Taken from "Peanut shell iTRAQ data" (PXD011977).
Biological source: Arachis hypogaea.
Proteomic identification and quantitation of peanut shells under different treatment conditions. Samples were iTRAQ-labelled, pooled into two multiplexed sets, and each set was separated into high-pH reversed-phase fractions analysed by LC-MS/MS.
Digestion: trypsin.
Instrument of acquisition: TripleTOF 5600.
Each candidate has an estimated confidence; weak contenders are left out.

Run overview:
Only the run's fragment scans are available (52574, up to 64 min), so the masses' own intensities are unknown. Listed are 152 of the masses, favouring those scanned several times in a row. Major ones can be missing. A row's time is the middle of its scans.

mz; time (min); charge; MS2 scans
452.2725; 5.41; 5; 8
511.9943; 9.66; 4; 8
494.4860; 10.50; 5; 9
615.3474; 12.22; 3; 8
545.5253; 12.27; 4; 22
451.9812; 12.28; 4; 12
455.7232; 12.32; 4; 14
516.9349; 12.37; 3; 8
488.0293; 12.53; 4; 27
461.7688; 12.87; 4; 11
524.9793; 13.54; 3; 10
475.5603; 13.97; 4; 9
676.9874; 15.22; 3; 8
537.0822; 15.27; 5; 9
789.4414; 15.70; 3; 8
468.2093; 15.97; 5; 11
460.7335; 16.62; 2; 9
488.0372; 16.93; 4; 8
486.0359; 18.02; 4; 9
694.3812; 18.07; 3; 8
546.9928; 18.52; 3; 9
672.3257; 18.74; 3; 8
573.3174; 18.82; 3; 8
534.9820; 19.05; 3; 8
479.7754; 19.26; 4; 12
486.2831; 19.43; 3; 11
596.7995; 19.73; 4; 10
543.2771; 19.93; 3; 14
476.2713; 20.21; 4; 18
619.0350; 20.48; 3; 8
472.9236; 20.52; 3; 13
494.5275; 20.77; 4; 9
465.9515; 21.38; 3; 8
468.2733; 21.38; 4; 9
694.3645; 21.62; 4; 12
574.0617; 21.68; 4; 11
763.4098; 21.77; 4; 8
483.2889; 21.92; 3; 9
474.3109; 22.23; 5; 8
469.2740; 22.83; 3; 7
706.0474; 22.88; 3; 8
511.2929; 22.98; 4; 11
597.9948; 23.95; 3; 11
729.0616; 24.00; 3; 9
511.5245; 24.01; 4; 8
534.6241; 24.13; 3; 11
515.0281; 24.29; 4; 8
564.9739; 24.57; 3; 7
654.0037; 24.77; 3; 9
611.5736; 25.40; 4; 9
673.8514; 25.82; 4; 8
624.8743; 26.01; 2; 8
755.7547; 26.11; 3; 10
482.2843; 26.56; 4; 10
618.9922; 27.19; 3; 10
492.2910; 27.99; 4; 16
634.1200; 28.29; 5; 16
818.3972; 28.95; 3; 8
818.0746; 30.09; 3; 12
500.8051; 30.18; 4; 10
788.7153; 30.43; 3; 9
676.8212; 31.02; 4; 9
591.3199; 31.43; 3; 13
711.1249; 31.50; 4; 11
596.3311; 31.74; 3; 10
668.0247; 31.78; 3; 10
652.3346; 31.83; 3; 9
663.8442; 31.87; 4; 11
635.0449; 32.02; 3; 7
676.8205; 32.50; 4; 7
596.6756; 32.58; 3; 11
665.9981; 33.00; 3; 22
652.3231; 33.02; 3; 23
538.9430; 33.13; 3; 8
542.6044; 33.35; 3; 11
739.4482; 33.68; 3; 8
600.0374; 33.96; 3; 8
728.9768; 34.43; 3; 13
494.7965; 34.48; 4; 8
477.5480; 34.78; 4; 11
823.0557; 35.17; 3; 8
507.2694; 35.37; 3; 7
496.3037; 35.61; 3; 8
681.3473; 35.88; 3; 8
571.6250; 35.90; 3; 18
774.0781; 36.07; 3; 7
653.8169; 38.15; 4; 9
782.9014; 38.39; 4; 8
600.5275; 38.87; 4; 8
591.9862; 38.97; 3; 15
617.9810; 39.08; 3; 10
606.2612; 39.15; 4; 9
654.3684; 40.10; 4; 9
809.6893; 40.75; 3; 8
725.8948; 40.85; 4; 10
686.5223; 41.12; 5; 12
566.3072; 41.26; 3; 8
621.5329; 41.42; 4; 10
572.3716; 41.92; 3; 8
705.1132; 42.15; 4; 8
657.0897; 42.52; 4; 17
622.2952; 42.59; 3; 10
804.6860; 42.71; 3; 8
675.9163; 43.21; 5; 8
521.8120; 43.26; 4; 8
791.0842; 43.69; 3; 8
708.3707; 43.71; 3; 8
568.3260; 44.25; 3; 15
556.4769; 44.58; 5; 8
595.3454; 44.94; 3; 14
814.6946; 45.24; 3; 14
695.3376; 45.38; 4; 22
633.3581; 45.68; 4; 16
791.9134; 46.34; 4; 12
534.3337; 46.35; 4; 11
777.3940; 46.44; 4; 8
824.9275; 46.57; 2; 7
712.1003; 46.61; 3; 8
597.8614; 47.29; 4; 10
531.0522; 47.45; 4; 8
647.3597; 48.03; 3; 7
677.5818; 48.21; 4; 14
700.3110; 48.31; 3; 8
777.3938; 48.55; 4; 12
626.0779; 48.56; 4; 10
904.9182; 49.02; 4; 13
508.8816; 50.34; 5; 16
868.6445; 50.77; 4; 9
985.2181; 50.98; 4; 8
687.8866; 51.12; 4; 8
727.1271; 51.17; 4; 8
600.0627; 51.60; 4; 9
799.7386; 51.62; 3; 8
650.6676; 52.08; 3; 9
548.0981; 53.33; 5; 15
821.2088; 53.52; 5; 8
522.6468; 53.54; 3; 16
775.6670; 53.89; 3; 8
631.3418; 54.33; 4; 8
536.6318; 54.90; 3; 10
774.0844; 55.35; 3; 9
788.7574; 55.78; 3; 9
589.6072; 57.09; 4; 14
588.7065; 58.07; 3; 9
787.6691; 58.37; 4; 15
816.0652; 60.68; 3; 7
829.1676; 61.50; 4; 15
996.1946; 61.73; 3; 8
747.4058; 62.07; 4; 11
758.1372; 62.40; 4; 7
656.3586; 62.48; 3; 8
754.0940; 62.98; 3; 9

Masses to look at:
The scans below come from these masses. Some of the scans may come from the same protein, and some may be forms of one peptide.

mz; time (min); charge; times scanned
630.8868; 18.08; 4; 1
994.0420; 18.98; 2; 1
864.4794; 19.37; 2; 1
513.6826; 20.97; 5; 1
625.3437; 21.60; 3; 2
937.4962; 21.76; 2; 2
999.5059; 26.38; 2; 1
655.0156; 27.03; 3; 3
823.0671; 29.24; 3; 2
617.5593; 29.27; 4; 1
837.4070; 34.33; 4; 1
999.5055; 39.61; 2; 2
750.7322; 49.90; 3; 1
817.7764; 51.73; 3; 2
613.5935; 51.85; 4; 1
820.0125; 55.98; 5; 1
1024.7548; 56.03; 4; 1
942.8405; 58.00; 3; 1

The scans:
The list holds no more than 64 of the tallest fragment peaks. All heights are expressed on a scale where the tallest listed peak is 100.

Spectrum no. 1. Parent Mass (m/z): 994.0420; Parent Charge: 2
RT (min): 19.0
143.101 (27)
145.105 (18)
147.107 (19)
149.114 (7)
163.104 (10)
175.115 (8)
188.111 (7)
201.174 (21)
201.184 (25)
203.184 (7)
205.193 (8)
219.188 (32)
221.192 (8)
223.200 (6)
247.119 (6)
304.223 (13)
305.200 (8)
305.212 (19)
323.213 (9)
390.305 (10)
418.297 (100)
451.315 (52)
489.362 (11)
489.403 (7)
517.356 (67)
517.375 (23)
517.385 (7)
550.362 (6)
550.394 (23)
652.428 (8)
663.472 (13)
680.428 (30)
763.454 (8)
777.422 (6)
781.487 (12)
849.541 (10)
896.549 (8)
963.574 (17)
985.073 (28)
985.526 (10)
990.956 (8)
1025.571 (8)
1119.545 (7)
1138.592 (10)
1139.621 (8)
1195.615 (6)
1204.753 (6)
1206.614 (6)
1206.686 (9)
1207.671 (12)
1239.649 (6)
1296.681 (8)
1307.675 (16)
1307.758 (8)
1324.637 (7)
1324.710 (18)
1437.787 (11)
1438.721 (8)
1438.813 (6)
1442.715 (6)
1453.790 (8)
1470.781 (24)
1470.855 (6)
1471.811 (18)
Best hit: [iTRAQ8plex]-LVYTNENGEIVK[iTRAQ8plex]
P(correct): 0.50
Other candidates: [iTRAQ8plex]-LVYTNENGELVK[iTRAQ8plex] (confidence 0.50)
Mass alone cannot separate the I and L versions.
Explained peaks (best match):
305.212	cleaved tag
390.305	a1
418.297	b1
451.315	y1
489.362	a2
517.356	b2
550.394	y2
652.428	a3
663.472	y3
680.428	b3
763.454	b4-H2O
781.487	b4
849.541	y5
963.574	y6
985.073	precursor-H2O^2
1138.592	b7
1195.615	b8
1206.686	y8
1470.781	y10

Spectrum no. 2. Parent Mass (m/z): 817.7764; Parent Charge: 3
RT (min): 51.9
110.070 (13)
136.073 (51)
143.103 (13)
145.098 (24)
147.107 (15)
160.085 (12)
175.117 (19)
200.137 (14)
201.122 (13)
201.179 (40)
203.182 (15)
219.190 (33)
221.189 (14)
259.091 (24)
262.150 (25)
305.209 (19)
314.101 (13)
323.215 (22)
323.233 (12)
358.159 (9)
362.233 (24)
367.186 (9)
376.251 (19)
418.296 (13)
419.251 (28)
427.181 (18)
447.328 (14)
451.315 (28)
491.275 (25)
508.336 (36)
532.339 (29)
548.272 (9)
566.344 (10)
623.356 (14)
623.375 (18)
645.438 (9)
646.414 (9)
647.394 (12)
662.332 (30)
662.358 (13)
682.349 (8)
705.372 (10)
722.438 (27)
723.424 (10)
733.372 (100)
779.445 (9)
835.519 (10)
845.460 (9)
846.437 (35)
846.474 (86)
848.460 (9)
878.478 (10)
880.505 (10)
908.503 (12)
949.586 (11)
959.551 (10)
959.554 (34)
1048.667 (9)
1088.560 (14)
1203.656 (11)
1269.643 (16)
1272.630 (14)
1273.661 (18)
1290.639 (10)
Best hit: [iTRAQ8plex]-ADGNALIEDSIVNIVDGK[iTRAQ8plex]
P(correct): 0.99
Explained peaks:
358.159	int(IED)
376.251	b1
451.315	y1
491.275	b2
508.336	y2
623.375	y3
662.332	b4
722.438	y4
733.372	b5
835.519	y5
846.474	b6
959.551	b7
1272.630	b10-H2O
1290.639	b10

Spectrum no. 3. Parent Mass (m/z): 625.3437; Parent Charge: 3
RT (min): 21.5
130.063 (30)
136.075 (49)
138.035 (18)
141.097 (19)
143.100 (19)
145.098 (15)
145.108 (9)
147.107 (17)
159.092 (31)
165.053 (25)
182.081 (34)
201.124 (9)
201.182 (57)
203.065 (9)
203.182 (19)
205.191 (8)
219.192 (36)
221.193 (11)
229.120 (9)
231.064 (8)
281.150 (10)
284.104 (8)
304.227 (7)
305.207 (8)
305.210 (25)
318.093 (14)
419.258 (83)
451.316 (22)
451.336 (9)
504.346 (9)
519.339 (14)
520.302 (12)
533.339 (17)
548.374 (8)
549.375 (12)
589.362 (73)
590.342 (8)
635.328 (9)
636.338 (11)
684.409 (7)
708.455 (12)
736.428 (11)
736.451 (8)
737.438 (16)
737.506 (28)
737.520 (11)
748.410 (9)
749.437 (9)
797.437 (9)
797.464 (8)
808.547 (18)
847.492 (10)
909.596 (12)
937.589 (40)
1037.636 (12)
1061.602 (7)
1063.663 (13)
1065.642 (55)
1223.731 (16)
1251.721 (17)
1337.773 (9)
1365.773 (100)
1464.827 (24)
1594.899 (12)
Best hit: [iTRAQ8plex]-K[iTRAQ8plex]AEQWNVEVY
P(correct): 0.99
Explained peaks:
136.075	immonium Y
159.092	immonium W
182.081	y1
281.150	y2
305.210	cleaved tag
533.339	b4^2
737.506	b1
797.437	b8^2
808.547	b2
909.596	a3
937.589	b3
1065.642	b4
1223.731	a5
1251.721	b5
1337.773	a6
1365.773	b6
1464.827	b7

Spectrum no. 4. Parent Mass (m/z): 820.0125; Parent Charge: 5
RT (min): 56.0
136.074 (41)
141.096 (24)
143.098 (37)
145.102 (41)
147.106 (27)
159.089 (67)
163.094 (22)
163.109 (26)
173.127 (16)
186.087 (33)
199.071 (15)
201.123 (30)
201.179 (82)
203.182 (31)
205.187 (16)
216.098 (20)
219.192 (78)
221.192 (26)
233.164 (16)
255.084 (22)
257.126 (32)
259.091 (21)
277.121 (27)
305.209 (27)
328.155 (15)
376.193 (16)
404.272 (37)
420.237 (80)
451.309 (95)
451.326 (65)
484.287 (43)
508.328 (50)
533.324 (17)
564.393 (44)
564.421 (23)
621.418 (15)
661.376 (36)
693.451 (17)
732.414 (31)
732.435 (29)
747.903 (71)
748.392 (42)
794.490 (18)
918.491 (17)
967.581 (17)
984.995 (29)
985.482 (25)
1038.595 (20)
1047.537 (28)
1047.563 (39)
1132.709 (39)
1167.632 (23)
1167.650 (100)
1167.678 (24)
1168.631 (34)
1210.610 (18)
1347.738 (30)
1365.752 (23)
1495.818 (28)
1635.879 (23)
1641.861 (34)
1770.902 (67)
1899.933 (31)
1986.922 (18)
Best hit: [iTRAQ8plex]-DK[iTRAQ8plex]DAEPTEFEESIGQALFDLENTNTELK[iTRAQ8plex]
P(correct): 0.90
Explained peaks:
257.126	int(GQA)
420.237	b1
451.326	y1
484.287	b3^2
564.393	y2
693.451	y3
747.903	b8^2
794.490	y4
967.581	b3
984.995	b12-H2O^2
985.482	b12-NH3^2
1038.595	b4
1167.650	b5
1347.738	b7-H2O
1365.752	b7
1641.861	b9
1770.902	b10
1899.933	b11

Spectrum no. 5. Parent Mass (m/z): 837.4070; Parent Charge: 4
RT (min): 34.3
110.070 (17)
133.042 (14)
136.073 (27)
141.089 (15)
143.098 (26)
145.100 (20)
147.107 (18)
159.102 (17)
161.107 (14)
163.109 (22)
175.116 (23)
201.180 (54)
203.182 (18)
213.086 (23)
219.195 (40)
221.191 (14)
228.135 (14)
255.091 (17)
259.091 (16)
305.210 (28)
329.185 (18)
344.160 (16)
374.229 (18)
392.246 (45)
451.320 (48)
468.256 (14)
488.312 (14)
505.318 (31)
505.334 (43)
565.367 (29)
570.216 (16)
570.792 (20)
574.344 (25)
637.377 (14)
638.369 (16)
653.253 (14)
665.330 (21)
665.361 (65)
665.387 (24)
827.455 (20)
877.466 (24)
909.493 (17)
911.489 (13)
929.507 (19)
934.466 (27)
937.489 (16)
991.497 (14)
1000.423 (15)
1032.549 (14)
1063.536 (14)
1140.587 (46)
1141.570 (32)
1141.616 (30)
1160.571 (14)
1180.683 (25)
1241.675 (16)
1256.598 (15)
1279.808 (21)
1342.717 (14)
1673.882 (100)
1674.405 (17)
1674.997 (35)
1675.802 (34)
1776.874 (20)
Best hit: [iTRAQ8plex]-SIC[Carbamidomethyl]PN[Deamidated]GGAGN[Deamidated]TLTNLDLTTPDTFDNK[iTRAQ8plex]
P(correct): 0.35
Other candidates: [iTRAQ8plex]-SIC[Carbamidomethyl]PN[Deamidated]GGAGNTLTN[Deamidated]LDLTTPDTFDNK[iTRAQ8plex] (confidence 0.25); [iTRAQ8plex]-SIC[Carbamidomethyl]PN[Deamidated]GGAGNTLTNLDLTTPDTFDNK[iTRAQ8plex] selected as M+1 (confidence 0.25)
Explained peaks (best match):
133.042	immonium C(cam)
329.185	int(LTN)
392.246	b1
451.320	y1
505.334	b2
565.367	y2
570.792	y7^2
637.377	a3
665.361	b3
827.455	y4
911.489	y5-NH3
934.466	b6
991.497	b7
1140.587	y7
1776.874	b15

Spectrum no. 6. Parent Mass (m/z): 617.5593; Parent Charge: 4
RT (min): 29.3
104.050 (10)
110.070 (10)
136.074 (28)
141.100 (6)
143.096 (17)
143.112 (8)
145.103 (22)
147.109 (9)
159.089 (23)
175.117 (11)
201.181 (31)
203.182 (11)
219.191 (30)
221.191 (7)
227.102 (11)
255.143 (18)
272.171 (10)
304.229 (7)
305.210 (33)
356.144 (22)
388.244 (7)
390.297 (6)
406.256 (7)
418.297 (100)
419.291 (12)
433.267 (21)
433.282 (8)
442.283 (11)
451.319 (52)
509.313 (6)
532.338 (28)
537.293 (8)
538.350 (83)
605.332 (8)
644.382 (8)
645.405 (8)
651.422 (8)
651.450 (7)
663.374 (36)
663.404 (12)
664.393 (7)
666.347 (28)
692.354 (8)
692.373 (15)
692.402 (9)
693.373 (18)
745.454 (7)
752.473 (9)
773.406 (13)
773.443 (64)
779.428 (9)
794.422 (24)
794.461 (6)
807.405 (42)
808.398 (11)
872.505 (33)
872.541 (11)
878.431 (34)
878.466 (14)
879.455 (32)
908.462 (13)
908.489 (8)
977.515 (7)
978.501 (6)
Best hit: [iTRAQ8plex]-TMELEWDNEYGSGISK[iTRAQ8plex]
P(correct): 0.99
Explained peaks:
104.050	immonium M
136.074	immonium Y
159.089	immonium W
305.210	cleaved tag
406.256	b1
451.319	y1
509.313	a2
537.293	b2
538.350	y2
651.422	y3
666.347	b3
779.428	b4
908.462	b5

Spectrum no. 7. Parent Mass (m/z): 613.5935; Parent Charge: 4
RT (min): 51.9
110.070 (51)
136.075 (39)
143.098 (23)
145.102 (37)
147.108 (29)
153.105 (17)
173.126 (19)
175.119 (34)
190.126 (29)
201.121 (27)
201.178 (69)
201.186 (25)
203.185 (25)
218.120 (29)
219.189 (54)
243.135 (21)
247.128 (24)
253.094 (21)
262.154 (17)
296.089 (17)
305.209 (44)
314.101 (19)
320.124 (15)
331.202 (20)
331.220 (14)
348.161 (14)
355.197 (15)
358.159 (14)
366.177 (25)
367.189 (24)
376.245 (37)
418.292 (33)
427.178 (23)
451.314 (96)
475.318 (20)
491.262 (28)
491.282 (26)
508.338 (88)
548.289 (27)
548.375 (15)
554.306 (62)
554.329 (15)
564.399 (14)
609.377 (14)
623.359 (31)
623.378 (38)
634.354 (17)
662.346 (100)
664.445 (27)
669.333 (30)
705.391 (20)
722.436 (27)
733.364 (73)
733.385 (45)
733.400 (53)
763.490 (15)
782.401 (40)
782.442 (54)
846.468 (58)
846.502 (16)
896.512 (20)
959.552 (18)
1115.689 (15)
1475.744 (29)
The same neutral mass as scan 2, at another charge and at about the same time. Shared peaks include that scan's b4, b5, b6, b7, y1, y2, y3 and y4.
Best hit: [iTRAQ8plex]-ADGNALIEDSIVNIVDGK[iTRAQ8plex]
P(correct): 0.99
Explained peaks:
358.159	int(IED)
376.245	b1
451.314	y1
491.282	b2
508.338	y2
548.289	b3
623.359	y3
662.346	b4
722.436	y4
733.385	b5
846.468	b6
959.552	b7

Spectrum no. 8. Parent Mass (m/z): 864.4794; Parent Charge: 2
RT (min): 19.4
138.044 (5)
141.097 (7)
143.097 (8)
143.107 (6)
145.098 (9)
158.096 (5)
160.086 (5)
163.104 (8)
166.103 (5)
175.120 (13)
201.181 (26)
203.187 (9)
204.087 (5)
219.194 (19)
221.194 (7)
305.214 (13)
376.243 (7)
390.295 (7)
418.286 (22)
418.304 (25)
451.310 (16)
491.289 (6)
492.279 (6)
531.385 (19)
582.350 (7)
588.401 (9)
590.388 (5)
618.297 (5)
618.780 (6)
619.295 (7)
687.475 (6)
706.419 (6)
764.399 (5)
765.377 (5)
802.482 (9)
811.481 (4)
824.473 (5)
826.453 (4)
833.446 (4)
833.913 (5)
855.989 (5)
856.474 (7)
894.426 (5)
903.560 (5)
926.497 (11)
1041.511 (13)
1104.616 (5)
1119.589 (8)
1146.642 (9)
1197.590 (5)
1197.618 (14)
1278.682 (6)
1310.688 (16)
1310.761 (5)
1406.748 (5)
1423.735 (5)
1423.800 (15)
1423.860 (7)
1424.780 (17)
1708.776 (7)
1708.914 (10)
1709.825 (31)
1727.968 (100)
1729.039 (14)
Best hit: [iTRAQ8plex]-IIGVDTNEMK[iTRAQ8plex]
P(correct): 0.99
Explained peaks:
305.214	cleaved tag
390.295	a1
418.304	b1
451.310	y1
531.385	b2
582.350	y2
588.401	b3
687.475	b4
802.482	b5
855.989	precursor-NH3^2
903.560	b6
926.497	y5
1041.511	y6
1146.642	b8
1197.618	y8
1310.688	y9

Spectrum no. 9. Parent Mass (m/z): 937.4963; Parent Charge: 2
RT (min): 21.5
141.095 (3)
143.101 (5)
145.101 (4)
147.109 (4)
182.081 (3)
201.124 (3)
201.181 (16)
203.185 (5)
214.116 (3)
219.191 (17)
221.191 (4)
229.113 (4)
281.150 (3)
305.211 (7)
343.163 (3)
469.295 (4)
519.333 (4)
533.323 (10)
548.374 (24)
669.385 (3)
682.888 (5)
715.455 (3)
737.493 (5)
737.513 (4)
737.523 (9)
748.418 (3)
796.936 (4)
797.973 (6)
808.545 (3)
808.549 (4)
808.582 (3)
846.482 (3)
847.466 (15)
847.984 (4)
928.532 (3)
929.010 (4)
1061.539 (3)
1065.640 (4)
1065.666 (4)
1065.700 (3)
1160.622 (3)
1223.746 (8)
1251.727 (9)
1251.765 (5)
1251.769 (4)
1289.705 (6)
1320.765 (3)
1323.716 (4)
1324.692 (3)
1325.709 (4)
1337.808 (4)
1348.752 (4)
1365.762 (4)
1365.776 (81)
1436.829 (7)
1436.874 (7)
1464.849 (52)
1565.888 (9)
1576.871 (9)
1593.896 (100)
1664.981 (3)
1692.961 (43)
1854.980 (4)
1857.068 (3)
Same neutral mass as scan 3, in a different charge state and at about the same time. The peaks in common include that scan's b1, b2, b4, b5, b6, b7, y1 and y2.
Best hit: [iTRAQ8plex]-K[iTRAQ8plex]AEQWNVEVY
P(correct): 0.99
Explained peaks:
182.081	y1
281.150	y2
305.211	cleaved tag
343.163	int(NVE)
737.513	b1
808.549	b2
929.010	precursor-NH3^2
1065.640	b4
1251.727	b5
1348.752	b6-NH3
1365.776	b6
1464.849	b7
1565.888	a8
1576.871	b8-NH3
1593.896	b8
1692.961	b9

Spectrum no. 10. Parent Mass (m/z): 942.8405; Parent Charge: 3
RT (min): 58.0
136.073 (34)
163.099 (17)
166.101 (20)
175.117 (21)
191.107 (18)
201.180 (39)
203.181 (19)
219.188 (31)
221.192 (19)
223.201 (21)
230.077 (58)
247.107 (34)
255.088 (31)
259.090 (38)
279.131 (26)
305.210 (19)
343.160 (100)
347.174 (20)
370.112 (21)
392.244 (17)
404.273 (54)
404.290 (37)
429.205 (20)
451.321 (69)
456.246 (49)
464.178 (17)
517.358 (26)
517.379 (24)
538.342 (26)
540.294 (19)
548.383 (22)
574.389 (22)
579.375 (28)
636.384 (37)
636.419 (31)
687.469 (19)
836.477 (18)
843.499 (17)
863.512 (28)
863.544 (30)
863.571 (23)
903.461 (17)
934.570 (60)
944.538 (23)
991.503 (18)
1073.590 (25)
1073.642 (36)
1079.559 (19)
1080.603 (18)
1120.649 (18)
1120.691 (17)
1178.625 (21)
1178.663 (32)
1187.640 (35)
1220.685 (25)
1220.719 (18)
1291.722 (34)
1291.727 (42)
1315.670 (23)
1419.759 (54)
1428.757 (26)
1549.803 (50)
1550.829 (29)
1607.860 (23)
Best hit: [iTRAQ8plex]-VLGIEEQFAQMGVSVAGGLGQK[iTRAQ8plex]
P(correct): 0.99
Explained peaks:
347.174	int(QFA)
451.321	y1
517.358	b2
574.389	b3
579.375	y2
687.469	b4
863.512	y6
934.570	y7
1120.649	y9
1220.685	b8
1291.722	b9
1419.759	b10
1550.829	b11
1607.860	b12

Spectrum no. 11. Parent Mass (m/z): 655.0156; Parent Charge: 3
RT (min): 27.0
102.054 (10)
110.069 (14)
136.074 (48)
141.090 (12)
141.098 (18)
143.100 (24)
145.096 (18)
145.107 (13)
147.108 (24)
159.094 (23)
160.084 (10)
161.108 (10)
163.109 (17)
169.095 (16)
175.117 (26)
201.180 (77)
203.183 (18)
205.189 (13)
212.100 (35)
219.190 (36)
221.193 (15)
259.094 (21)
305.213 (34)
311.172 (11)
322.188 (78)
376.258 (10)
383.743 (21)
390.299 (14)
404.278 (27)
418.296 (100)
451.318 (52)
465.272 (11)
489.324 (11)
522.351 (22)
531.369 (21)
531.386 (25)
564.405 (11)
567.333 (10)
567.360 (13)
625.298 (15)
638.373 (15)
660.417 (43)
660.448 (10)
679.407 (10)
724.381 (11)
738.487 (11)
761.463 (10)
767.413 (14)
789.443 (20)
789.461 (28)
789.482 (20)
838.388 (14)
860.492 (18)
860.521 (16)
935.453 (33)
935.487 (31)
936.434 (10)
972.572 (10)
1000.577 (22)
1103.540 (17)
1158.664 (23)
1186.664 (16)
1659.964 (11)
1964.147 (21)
Best hit: [iTRAQ8plex]-IIEEAPAPNVSTDFR
P(correct): 0.99
Explained peaks:
102.054	immonium E
175.117	y1
305.213	cleaved tag
311.172	int(PNV)
322.188	y2
390.299	a1
418.296	b1
531.386	b2
625.298	y5
660.417	b3
761.463	a4
789.461	b4
838.388	y7
860.492	b5
935.453	y8
1103.540	y10

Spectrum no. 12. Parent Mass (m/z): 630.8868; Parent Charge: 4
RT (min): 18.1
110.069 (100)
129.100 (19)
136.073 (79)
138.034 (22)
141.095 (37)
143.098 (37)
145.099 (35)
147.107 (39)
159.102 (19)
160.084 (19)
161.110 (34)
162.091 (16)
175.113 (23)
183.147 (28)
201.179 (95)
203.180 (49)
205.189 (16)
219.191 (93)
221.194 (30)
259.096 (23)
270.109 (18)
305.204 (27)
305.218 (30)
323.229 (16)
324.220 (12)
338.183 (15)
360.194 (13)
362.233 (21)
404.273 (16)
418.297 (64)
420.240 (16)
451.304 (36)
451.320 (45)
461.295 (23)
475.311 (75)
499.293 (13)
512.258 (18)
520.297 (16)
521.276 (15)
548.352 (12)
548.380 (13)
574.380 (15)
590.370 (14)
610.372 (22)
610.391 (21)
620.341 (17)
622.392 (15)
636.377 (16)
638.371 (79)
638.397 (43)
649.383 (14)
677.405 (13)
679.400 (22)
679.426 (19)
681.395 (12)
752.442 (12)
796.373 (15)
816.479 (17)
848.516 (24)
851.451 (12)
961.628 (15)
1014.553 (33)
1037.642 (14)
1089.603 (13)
Best hit: [iTRAQ8plex]-IGYPILIK[iTRAQ8plex]PTHGGGGK[iTRAQ8plex]
P(correct): 0.99
Explained peaks:
110.069	immonium H
136.073	immonium Y
418.297	b1
451.320	y1
475.311	b2
610.391	a3
622.392	y4
638.371	b3
679.400	y5
848.516	b5
1014.553	y8

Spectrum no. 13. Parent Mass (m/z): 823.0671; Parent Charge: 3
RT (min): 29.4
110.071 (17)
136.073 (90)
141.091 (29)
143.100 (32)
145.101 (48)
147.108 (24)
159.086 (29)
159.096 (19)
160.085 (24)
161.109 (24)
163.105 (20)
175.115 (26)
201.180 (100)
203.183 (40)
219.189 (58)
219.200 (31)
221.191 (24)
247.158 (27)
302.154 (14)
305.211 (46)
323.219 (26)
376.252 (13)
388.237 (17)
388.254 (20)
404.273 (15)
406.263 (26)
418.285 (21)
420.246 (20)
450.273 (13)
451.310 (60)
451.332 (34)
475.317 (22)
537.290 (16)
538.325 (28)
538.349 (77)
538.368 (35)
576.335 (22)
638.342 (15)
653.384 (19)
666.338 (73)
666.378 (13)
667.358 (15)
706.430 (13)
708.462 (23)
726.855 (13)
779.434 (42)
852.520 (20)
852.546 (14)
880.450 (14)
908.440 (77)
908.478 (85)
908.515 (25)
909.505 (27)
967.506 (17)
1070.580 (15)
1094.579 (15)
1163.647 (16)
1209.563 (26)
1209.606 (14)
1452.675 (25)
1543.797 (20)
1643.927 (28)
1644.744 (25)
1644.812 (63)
Same neutral mass as scan 6, at another charge and at about the same time. Recurring here: scan 6's b1, b2, b3, b4, b5, y1 and y2.
Best hit: [iTRAQ8plex]-TMELEWDNEYGSGISK[iTRAQ8plex]
P(correct): 0.99
Explained peaks:
136.073	immonium Y
406.263	b1
451.310	y1
537.290	b2
538.349	y2
638.342	a3
666.338	b3
708.462	y4
779.434	b4
852.520	y6
908.478	b5
1209.563	b7
1452.675	b9

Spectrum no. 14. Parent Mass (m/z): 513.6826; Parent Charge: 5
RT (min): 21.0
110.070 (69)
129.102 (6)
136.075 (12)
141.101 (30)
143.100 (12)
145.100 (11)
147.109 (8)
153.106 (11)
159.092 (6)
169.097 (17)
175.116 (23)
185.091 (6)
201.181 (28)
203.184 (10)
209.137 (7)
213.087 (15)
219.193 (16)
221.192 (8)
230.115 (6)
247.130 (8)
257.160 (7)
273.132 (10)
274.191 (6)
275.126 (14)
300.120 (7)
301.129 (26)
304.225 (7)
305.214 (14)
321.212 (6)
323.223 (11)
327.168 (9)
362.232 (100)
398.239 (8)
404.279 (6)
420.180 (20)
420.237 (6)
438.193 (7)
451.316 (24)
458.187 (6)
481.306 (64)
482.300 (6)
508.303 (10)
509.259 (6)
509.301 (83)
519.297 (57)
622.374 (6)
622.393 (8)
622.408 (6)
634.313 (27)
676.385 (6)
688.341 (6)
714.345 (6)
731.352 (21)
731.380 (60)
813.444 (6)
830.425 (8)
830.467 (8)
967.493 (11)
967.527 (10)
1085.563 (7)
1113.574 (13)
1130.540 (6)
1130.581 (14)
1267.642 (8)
Best hit: [iTRAQ8plex]-GFLPATGVLHHYHVPDSSAVR
P(correct): 0.99
Explained peaks:
110.070	immonium H
136.075	immonium Y
141.101	int(PA-CO)
169.097	int(PA)
175.116	y1
185.091	int(PD-CO)
213.087	int(PD)
230.115	int(ATG)
247.130	int(HH-CO)
257.160	y2-NH3
273.132	int(HY-CO)
274.191	y2
275.126	int(HH)
300.120	int(PDS)
301.129	int(HY)
305.214	cleaved tag
327.168	int(PATG)
362.232	b1
458.187	int(PDSSA)
481.306	a2
509.301	b2
519.297	y5
622.393	b3
634.313	y6
714.345	y7-NH3
731.380	y7
830.425	y8
967.493	y9
1130.540	y10
1267.642	y11

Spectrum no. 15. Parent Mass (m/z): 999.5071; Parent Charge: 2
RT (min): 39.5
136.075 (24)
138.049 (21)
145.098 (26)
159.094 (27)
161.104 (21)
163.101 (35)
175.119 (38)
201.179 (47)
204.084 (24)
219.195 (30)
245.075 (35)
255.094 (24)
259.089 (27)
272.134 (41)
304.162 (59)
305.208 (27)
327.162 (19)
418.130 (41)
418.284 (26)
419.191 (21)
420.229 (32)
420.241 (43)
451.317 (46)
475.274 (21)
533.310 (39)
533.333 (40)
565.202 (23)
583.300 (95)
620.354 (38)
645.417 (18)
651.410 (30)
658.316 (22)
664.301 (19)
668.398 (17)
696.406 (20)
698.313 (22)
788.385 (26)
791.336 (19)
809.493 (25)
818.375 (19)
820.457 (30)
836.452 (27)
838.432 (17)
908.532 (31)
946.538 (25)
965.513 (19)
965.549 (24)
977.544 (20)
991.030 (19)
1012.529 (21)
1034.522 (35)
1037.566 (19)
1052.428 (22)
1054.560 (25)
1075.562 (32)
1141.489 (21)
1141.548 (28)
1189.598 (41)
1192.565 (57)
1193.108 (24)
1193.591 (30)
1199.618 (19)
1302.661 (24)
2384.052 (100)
Best hit: [iTRAQ8plex]-DLYINSAVQ[Deamidated]VDVSGGR
P(correct): 0.35
Other candidates: [iTRAQ8plex]-DLYIN[Deamidated]SAVQVDVSGGR (confidence 0.15); other (confidence 0.50)
The fragments leave the site open.
Explained peaks (best match):
136.075	immonium Y
175.119	y1
272.134	y3-NH3
420.241	b1
533.333	b2
668.398	a3
991.030	precursor-NH3^2
1189.598	y12
1302.661	y13

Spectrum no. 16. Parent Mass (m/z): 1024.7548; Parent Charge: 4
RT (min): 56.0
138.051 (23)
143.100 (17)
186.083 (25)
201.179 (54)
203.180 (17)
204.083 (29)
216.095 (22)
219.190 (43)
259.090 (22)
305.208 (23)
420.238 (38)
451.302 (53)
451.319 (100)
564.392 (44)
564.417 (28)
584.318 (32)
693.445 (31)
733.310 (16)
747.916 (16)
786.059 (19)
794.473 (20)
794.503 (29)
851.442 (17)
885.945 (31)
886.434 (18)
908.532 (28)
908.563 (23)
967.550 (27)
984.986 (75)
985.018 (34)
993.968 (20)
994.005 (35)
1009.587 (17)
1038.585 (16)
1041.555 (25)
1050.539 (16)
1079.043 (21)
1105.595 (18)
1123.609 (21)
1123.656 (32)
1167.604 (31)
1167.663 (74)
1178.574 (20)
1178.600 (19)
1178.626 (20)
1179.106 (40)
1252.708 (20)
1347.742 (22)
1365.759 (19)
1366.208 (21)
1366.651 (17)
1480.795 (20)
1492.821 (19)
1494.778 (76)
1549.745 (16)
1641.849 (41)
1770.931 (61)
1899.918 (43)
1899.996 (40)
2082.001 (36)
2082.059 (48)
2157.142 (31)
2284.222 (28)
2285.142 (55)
Same neutral mass as scan 4, at another charge and at about the same time. Shared peaks include that scan's b7, b9, b10, b11, y1, y2, y3 and y4.
Best hit: [iTRAQ8plex]-DK[iTRAQ8plex]DAEPTEFEESIGQALFDLENTNTELK[iTRAQ8plex]
P(correct): 0.99
Explained peaks:
259.090	int(EE)
420.238	b1
451.319	y1
564.392	y2
584.318	b5^2
693.445	y3
794.503	y4
885.945	b10^2
908.532	y5
967.550	b3
984.986	b12-H2O^2
994.005	b12^2
1009.587	y6
1038.585	b4
1050.539	b13^2
1079.043	b14^2
1105.595	y7-H2O
1123.609	y7
1167.663	b5
1178.600	b16^2
1179.106	b16^2 isotope
1347.742	b7-H2O
1365.759	b7
1366.208	b19^2
1480.795	y10
1494.778	b8
1641.849	b9
1770.931	b10
1899.918	b11
2082.059	b13-H2O
2285.142	b15

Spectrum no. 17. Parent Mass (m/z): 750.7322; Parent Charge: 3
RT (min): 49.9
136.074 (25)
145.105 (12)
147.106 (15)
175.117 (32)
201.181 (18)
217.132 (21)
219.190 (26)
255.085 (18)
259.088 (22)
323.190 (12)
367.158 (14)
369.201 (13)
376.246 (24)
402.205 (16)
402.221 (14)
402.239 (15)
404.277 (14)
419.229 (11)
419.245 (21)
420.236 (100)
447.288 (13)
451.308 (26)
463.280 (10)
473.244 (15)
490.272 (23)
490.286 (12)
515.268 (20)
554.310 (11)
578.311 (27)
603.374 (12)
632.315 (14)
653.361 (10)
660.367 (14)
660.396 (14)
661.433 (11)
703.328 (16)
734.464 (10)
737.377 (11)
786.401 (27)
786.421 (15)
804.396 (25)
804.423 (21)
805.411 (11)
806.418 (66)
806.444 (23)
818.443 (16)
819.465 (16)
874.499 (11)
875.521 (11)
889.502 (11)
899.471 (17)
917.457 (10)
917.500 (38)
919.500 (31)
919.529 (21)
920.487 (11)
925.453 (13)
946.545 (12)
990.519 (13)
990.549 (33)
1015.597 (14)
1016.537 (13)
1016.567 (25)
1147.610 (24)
Best hit: [iTRAQ8plex]-DPN[Deamidated]ATIVMLATGTGIAPFR
P(correct): 0.98
Explained peaks:
175.117	y1
402.221	y3-NH3
419.245	y3
420.236	b1
473.244	y4-NH3
490.272	y4
632.315	b3
786.401	b5-H2O
804.396	b5
818.443	y8
899.471	b6-H2O
917.500	b6
919.500	y9
990.549	y10
1016.567	b7
1147.610	b8

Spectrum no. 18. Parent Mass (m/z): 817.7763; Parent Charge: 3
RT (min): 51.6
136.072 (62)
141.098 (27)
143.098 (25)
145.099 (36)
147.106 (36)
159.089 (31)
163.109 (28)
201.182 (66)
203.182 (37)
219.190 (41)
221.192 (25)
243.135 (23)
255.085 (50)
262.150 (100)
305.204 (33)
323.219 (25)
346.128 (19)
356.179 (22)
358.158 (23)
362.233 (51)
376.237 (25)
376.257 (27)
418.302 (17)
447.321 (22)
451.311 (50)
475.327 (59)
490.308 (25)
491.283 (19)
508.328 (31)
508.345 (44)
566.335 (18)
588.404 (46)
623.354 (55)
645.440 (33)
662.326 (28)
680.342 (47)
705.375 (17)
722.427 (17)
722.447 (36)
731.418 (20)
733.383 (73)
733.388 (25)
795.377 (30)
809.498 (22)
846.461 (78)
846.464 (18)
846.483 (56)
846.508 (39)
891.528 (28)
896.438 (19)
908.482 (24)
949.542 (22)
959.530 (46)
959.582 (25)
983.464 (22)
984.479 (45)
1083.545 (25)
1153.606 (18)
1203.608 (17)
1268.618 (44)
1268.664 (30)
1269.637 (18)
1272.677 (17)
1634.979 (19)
The same precursor as scan 2 and at about the same time. Shared peaks include that scan's b1, b2, b5, b6, b7, y1, y2 and y4.
Best hit: [iTRAQ8plex]-ADGNALIEDSIVNIVDGK[iTRAQ8plex]
P(correct): 0.99
Explained peaks:
376.257	b1
451.311	y1
491.283	b2
508.345	y2
623.354	y3
705.375	a5
722.427	y4
733.383	b5
846.461	b6
959.530	b7
1203.608	b9

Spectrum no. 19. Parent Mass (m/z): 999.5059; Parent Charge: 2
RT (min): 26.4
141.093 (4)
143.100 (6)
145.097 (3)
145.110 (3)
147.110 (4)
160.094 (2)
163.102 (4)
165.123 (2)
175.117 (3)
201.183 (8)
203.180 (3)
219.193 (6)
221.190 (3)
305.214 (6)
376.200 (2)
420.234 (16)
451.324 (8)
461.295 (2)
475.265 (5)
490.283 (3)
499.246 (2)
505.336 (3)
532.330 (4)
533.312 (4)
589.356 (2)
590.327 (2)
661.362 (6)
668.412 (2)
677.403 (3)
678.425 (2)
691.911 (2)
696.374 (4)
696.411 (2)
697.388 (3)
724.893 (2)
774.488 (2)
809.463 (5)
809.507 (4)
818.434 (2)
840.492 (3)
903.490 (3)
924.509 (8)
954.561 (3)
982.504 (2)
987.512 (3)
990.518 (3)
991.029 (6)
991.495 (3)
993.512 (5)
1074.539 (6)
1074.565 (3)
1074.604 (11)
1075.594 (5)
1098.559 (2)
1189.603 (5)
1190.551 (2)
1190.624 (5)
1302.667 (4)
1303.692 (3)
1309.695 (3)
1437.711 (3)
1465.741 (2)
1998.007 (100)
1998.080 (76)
Best hit: [iTRAQ8plex]-DLYIN[Deamidated]SAVQVDVSGGR
P(correct): 0.99
Explained peaks:
175.117	y1
305.214	cleaved tag
376.200	y4
420.234	b1
475.265	y5
505.336	a2
696.374	b3
809.463	b4
924.509	b5
987.512	y10
990.518	precursor-H2O^2
991.029	precursor-NH3^2
993.512	b6-H2O
1074.565	y11
1189.603	y12
1302.667	y13
1309.695	b9
1465.741	y14

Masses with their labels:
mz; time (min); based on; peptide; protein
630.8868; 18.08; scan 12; [iTRAQ8plex]-IGYPILIK[iTRAQ8plex]PTHGGGGK[iTRAQ8plex]; Methylcrotonoyl-CoA carboxylase subunit alpha (A0A445EFE9)
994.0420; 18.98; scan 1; [iTRAQ8plex]-LVYTNENGEIVK[iTRAQ8plex] (I or L uncertain); Ferredoxin--NADP reductase, chloroplastic (A0A445EUV7)
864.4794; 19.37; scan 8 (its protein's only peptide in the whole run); [iTRAQ8plex]-IIGVDTNEMK[iTRAQ8plex]; a variant or close relative of Enoyl reductase (ER) domain-containing protein (A0A445A8Q3) (rests on one peptide)
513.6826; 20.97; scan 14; [iTRAQ8plex]-GFLPATGVLHHYHVPDSSAVR; Methylcrotonoyl-CoA carboxylase subunit alpha (A0A445EFE9)
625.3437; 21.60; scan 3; [iTRAQ8plex]-K[iTRAQ8plex]AEQWNVEVY; Ferredoxin--NADP reductase, chloroplastic (A0A445EUV7)
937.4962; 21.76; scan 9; [iTRAQ8plex]-K[iTRAQ8plex]AEQWNVEVY; Ferredoxin--NADP reductase, chloroplastic (A0A445EUV7)
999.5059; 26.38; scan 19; [iTRAQ8plex]-DLYIN[Deamidated]SAVQVDVSGGR; 40S ribosomal protein S7 (A0A444Z0F7)
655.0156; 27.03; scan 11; [iTRAQ8plex]-IIEEAPAPNVSTDFR; Methylcrotonoyl-CoA carboxylase subunit alpha (A0A445EFE9)
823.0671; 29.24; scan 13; [iTRAQ8plex]-TMELEWDNEYGSGISK[iTRAQ8plex]; Methylcrotonoyl-CoA carboxylase subunit alpha (A0A445EFE9)
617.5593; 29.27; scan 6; [iTRAQ8plex]-TMELEWDNEYGSGISK[iTRAQ8plex]; Methylcrotonoyl-CoA carboxylase subunit alpha (A0A445EFE9)
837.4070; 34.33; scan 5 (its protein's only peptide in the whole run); [iTRAQ8plex]-SIC[Carbamidomethyl]PN[Deamidated]GGAGN[Deamidated]TLTNLDLTTPDTFDNK[iTRAQ8plex] (modification uncertain); Peroxidase (A0A445DIQ5) (rests on one peptide)
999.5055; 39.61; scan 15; [iTRAQ8plex]-DLYINSAVQ[Deamidated]VDVSGGR (only a guess); 40S ribosomal protein S7 (A0A444Z0F7), if the peptide is right
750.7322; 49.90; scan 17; [iTRAQ8plex]-DPN[Deamidated]ATIVMLATGTGIAPFR; Ferredoxin--NADP reductase, chloroplastic (A0A445EUV7)
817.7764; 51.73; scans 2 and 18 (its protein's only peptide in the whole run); [iTRAQ8plex]-ADGNALIEDSIVNIVDGK[iTRAQ8plex]; ADP-ribosylation factor GTPase-activating protein (A0A444WNZ6) (rests on one peptide)
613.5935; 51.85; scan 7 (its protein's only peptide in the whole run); [iTRAQ8plex]-ADGNALIEDSIVNIVDGK[iTRAQ8plex]; ADP-ribosylation factor GTPase-activating protein (A0A444WNZ6) (rests on one peptide)
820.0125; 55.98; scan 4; [iTRAQ8plex]-DK[iTRAQ8plex]DAEPTEFEESIGQALFDLENTNTELK[iTRAQ8plex]; 40S ribosomal protein S7 (A0A444Z0F7)
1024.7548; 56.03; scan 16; [iTRAQ8plex]-DK[iTRAQ8plex]DAEPTEFEESIGQALFDLENTNTELK[iTRAQ8plex]; 40S ribosomal protein S7 (A0A444Z0F7)
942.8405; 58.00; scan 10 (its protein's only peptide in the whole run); [iTRAQ8plex]-VLGIEEQFAQMGVSVAGGLGQK[iTRAQ8plex]; PB1 domain-containing protein (A0A444XW58) (rests on one peptide)

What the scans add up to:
- Scans 1, 3, 9 and 17: 3 peptides of Ferredoxin--NADP reductase, chloroplastic (Ahy_A01g003976, A0A445EUV7). These scans cover residues 167-178, 209-227 and 354-363 of its 363 residues.
- Scans 4, 16 and 19: 2 peptides of 40S ribosomal protein S7 (Ahy_B05g075091, A0A444Z0F7). These scans cover residues 66-93 and 98-113 of its 246 residues. Scan 15 may belong here too.
- Scans 6, 11, 12, 13 and 14: 4 peptides of Methylcrotonoyl-CoA carboxylase subunit alpha (Ahy_A02g008765, A0A445EFE9). These scans cover residues 201-216, 288-302, 398-418 and 561-576 of its 746 residues.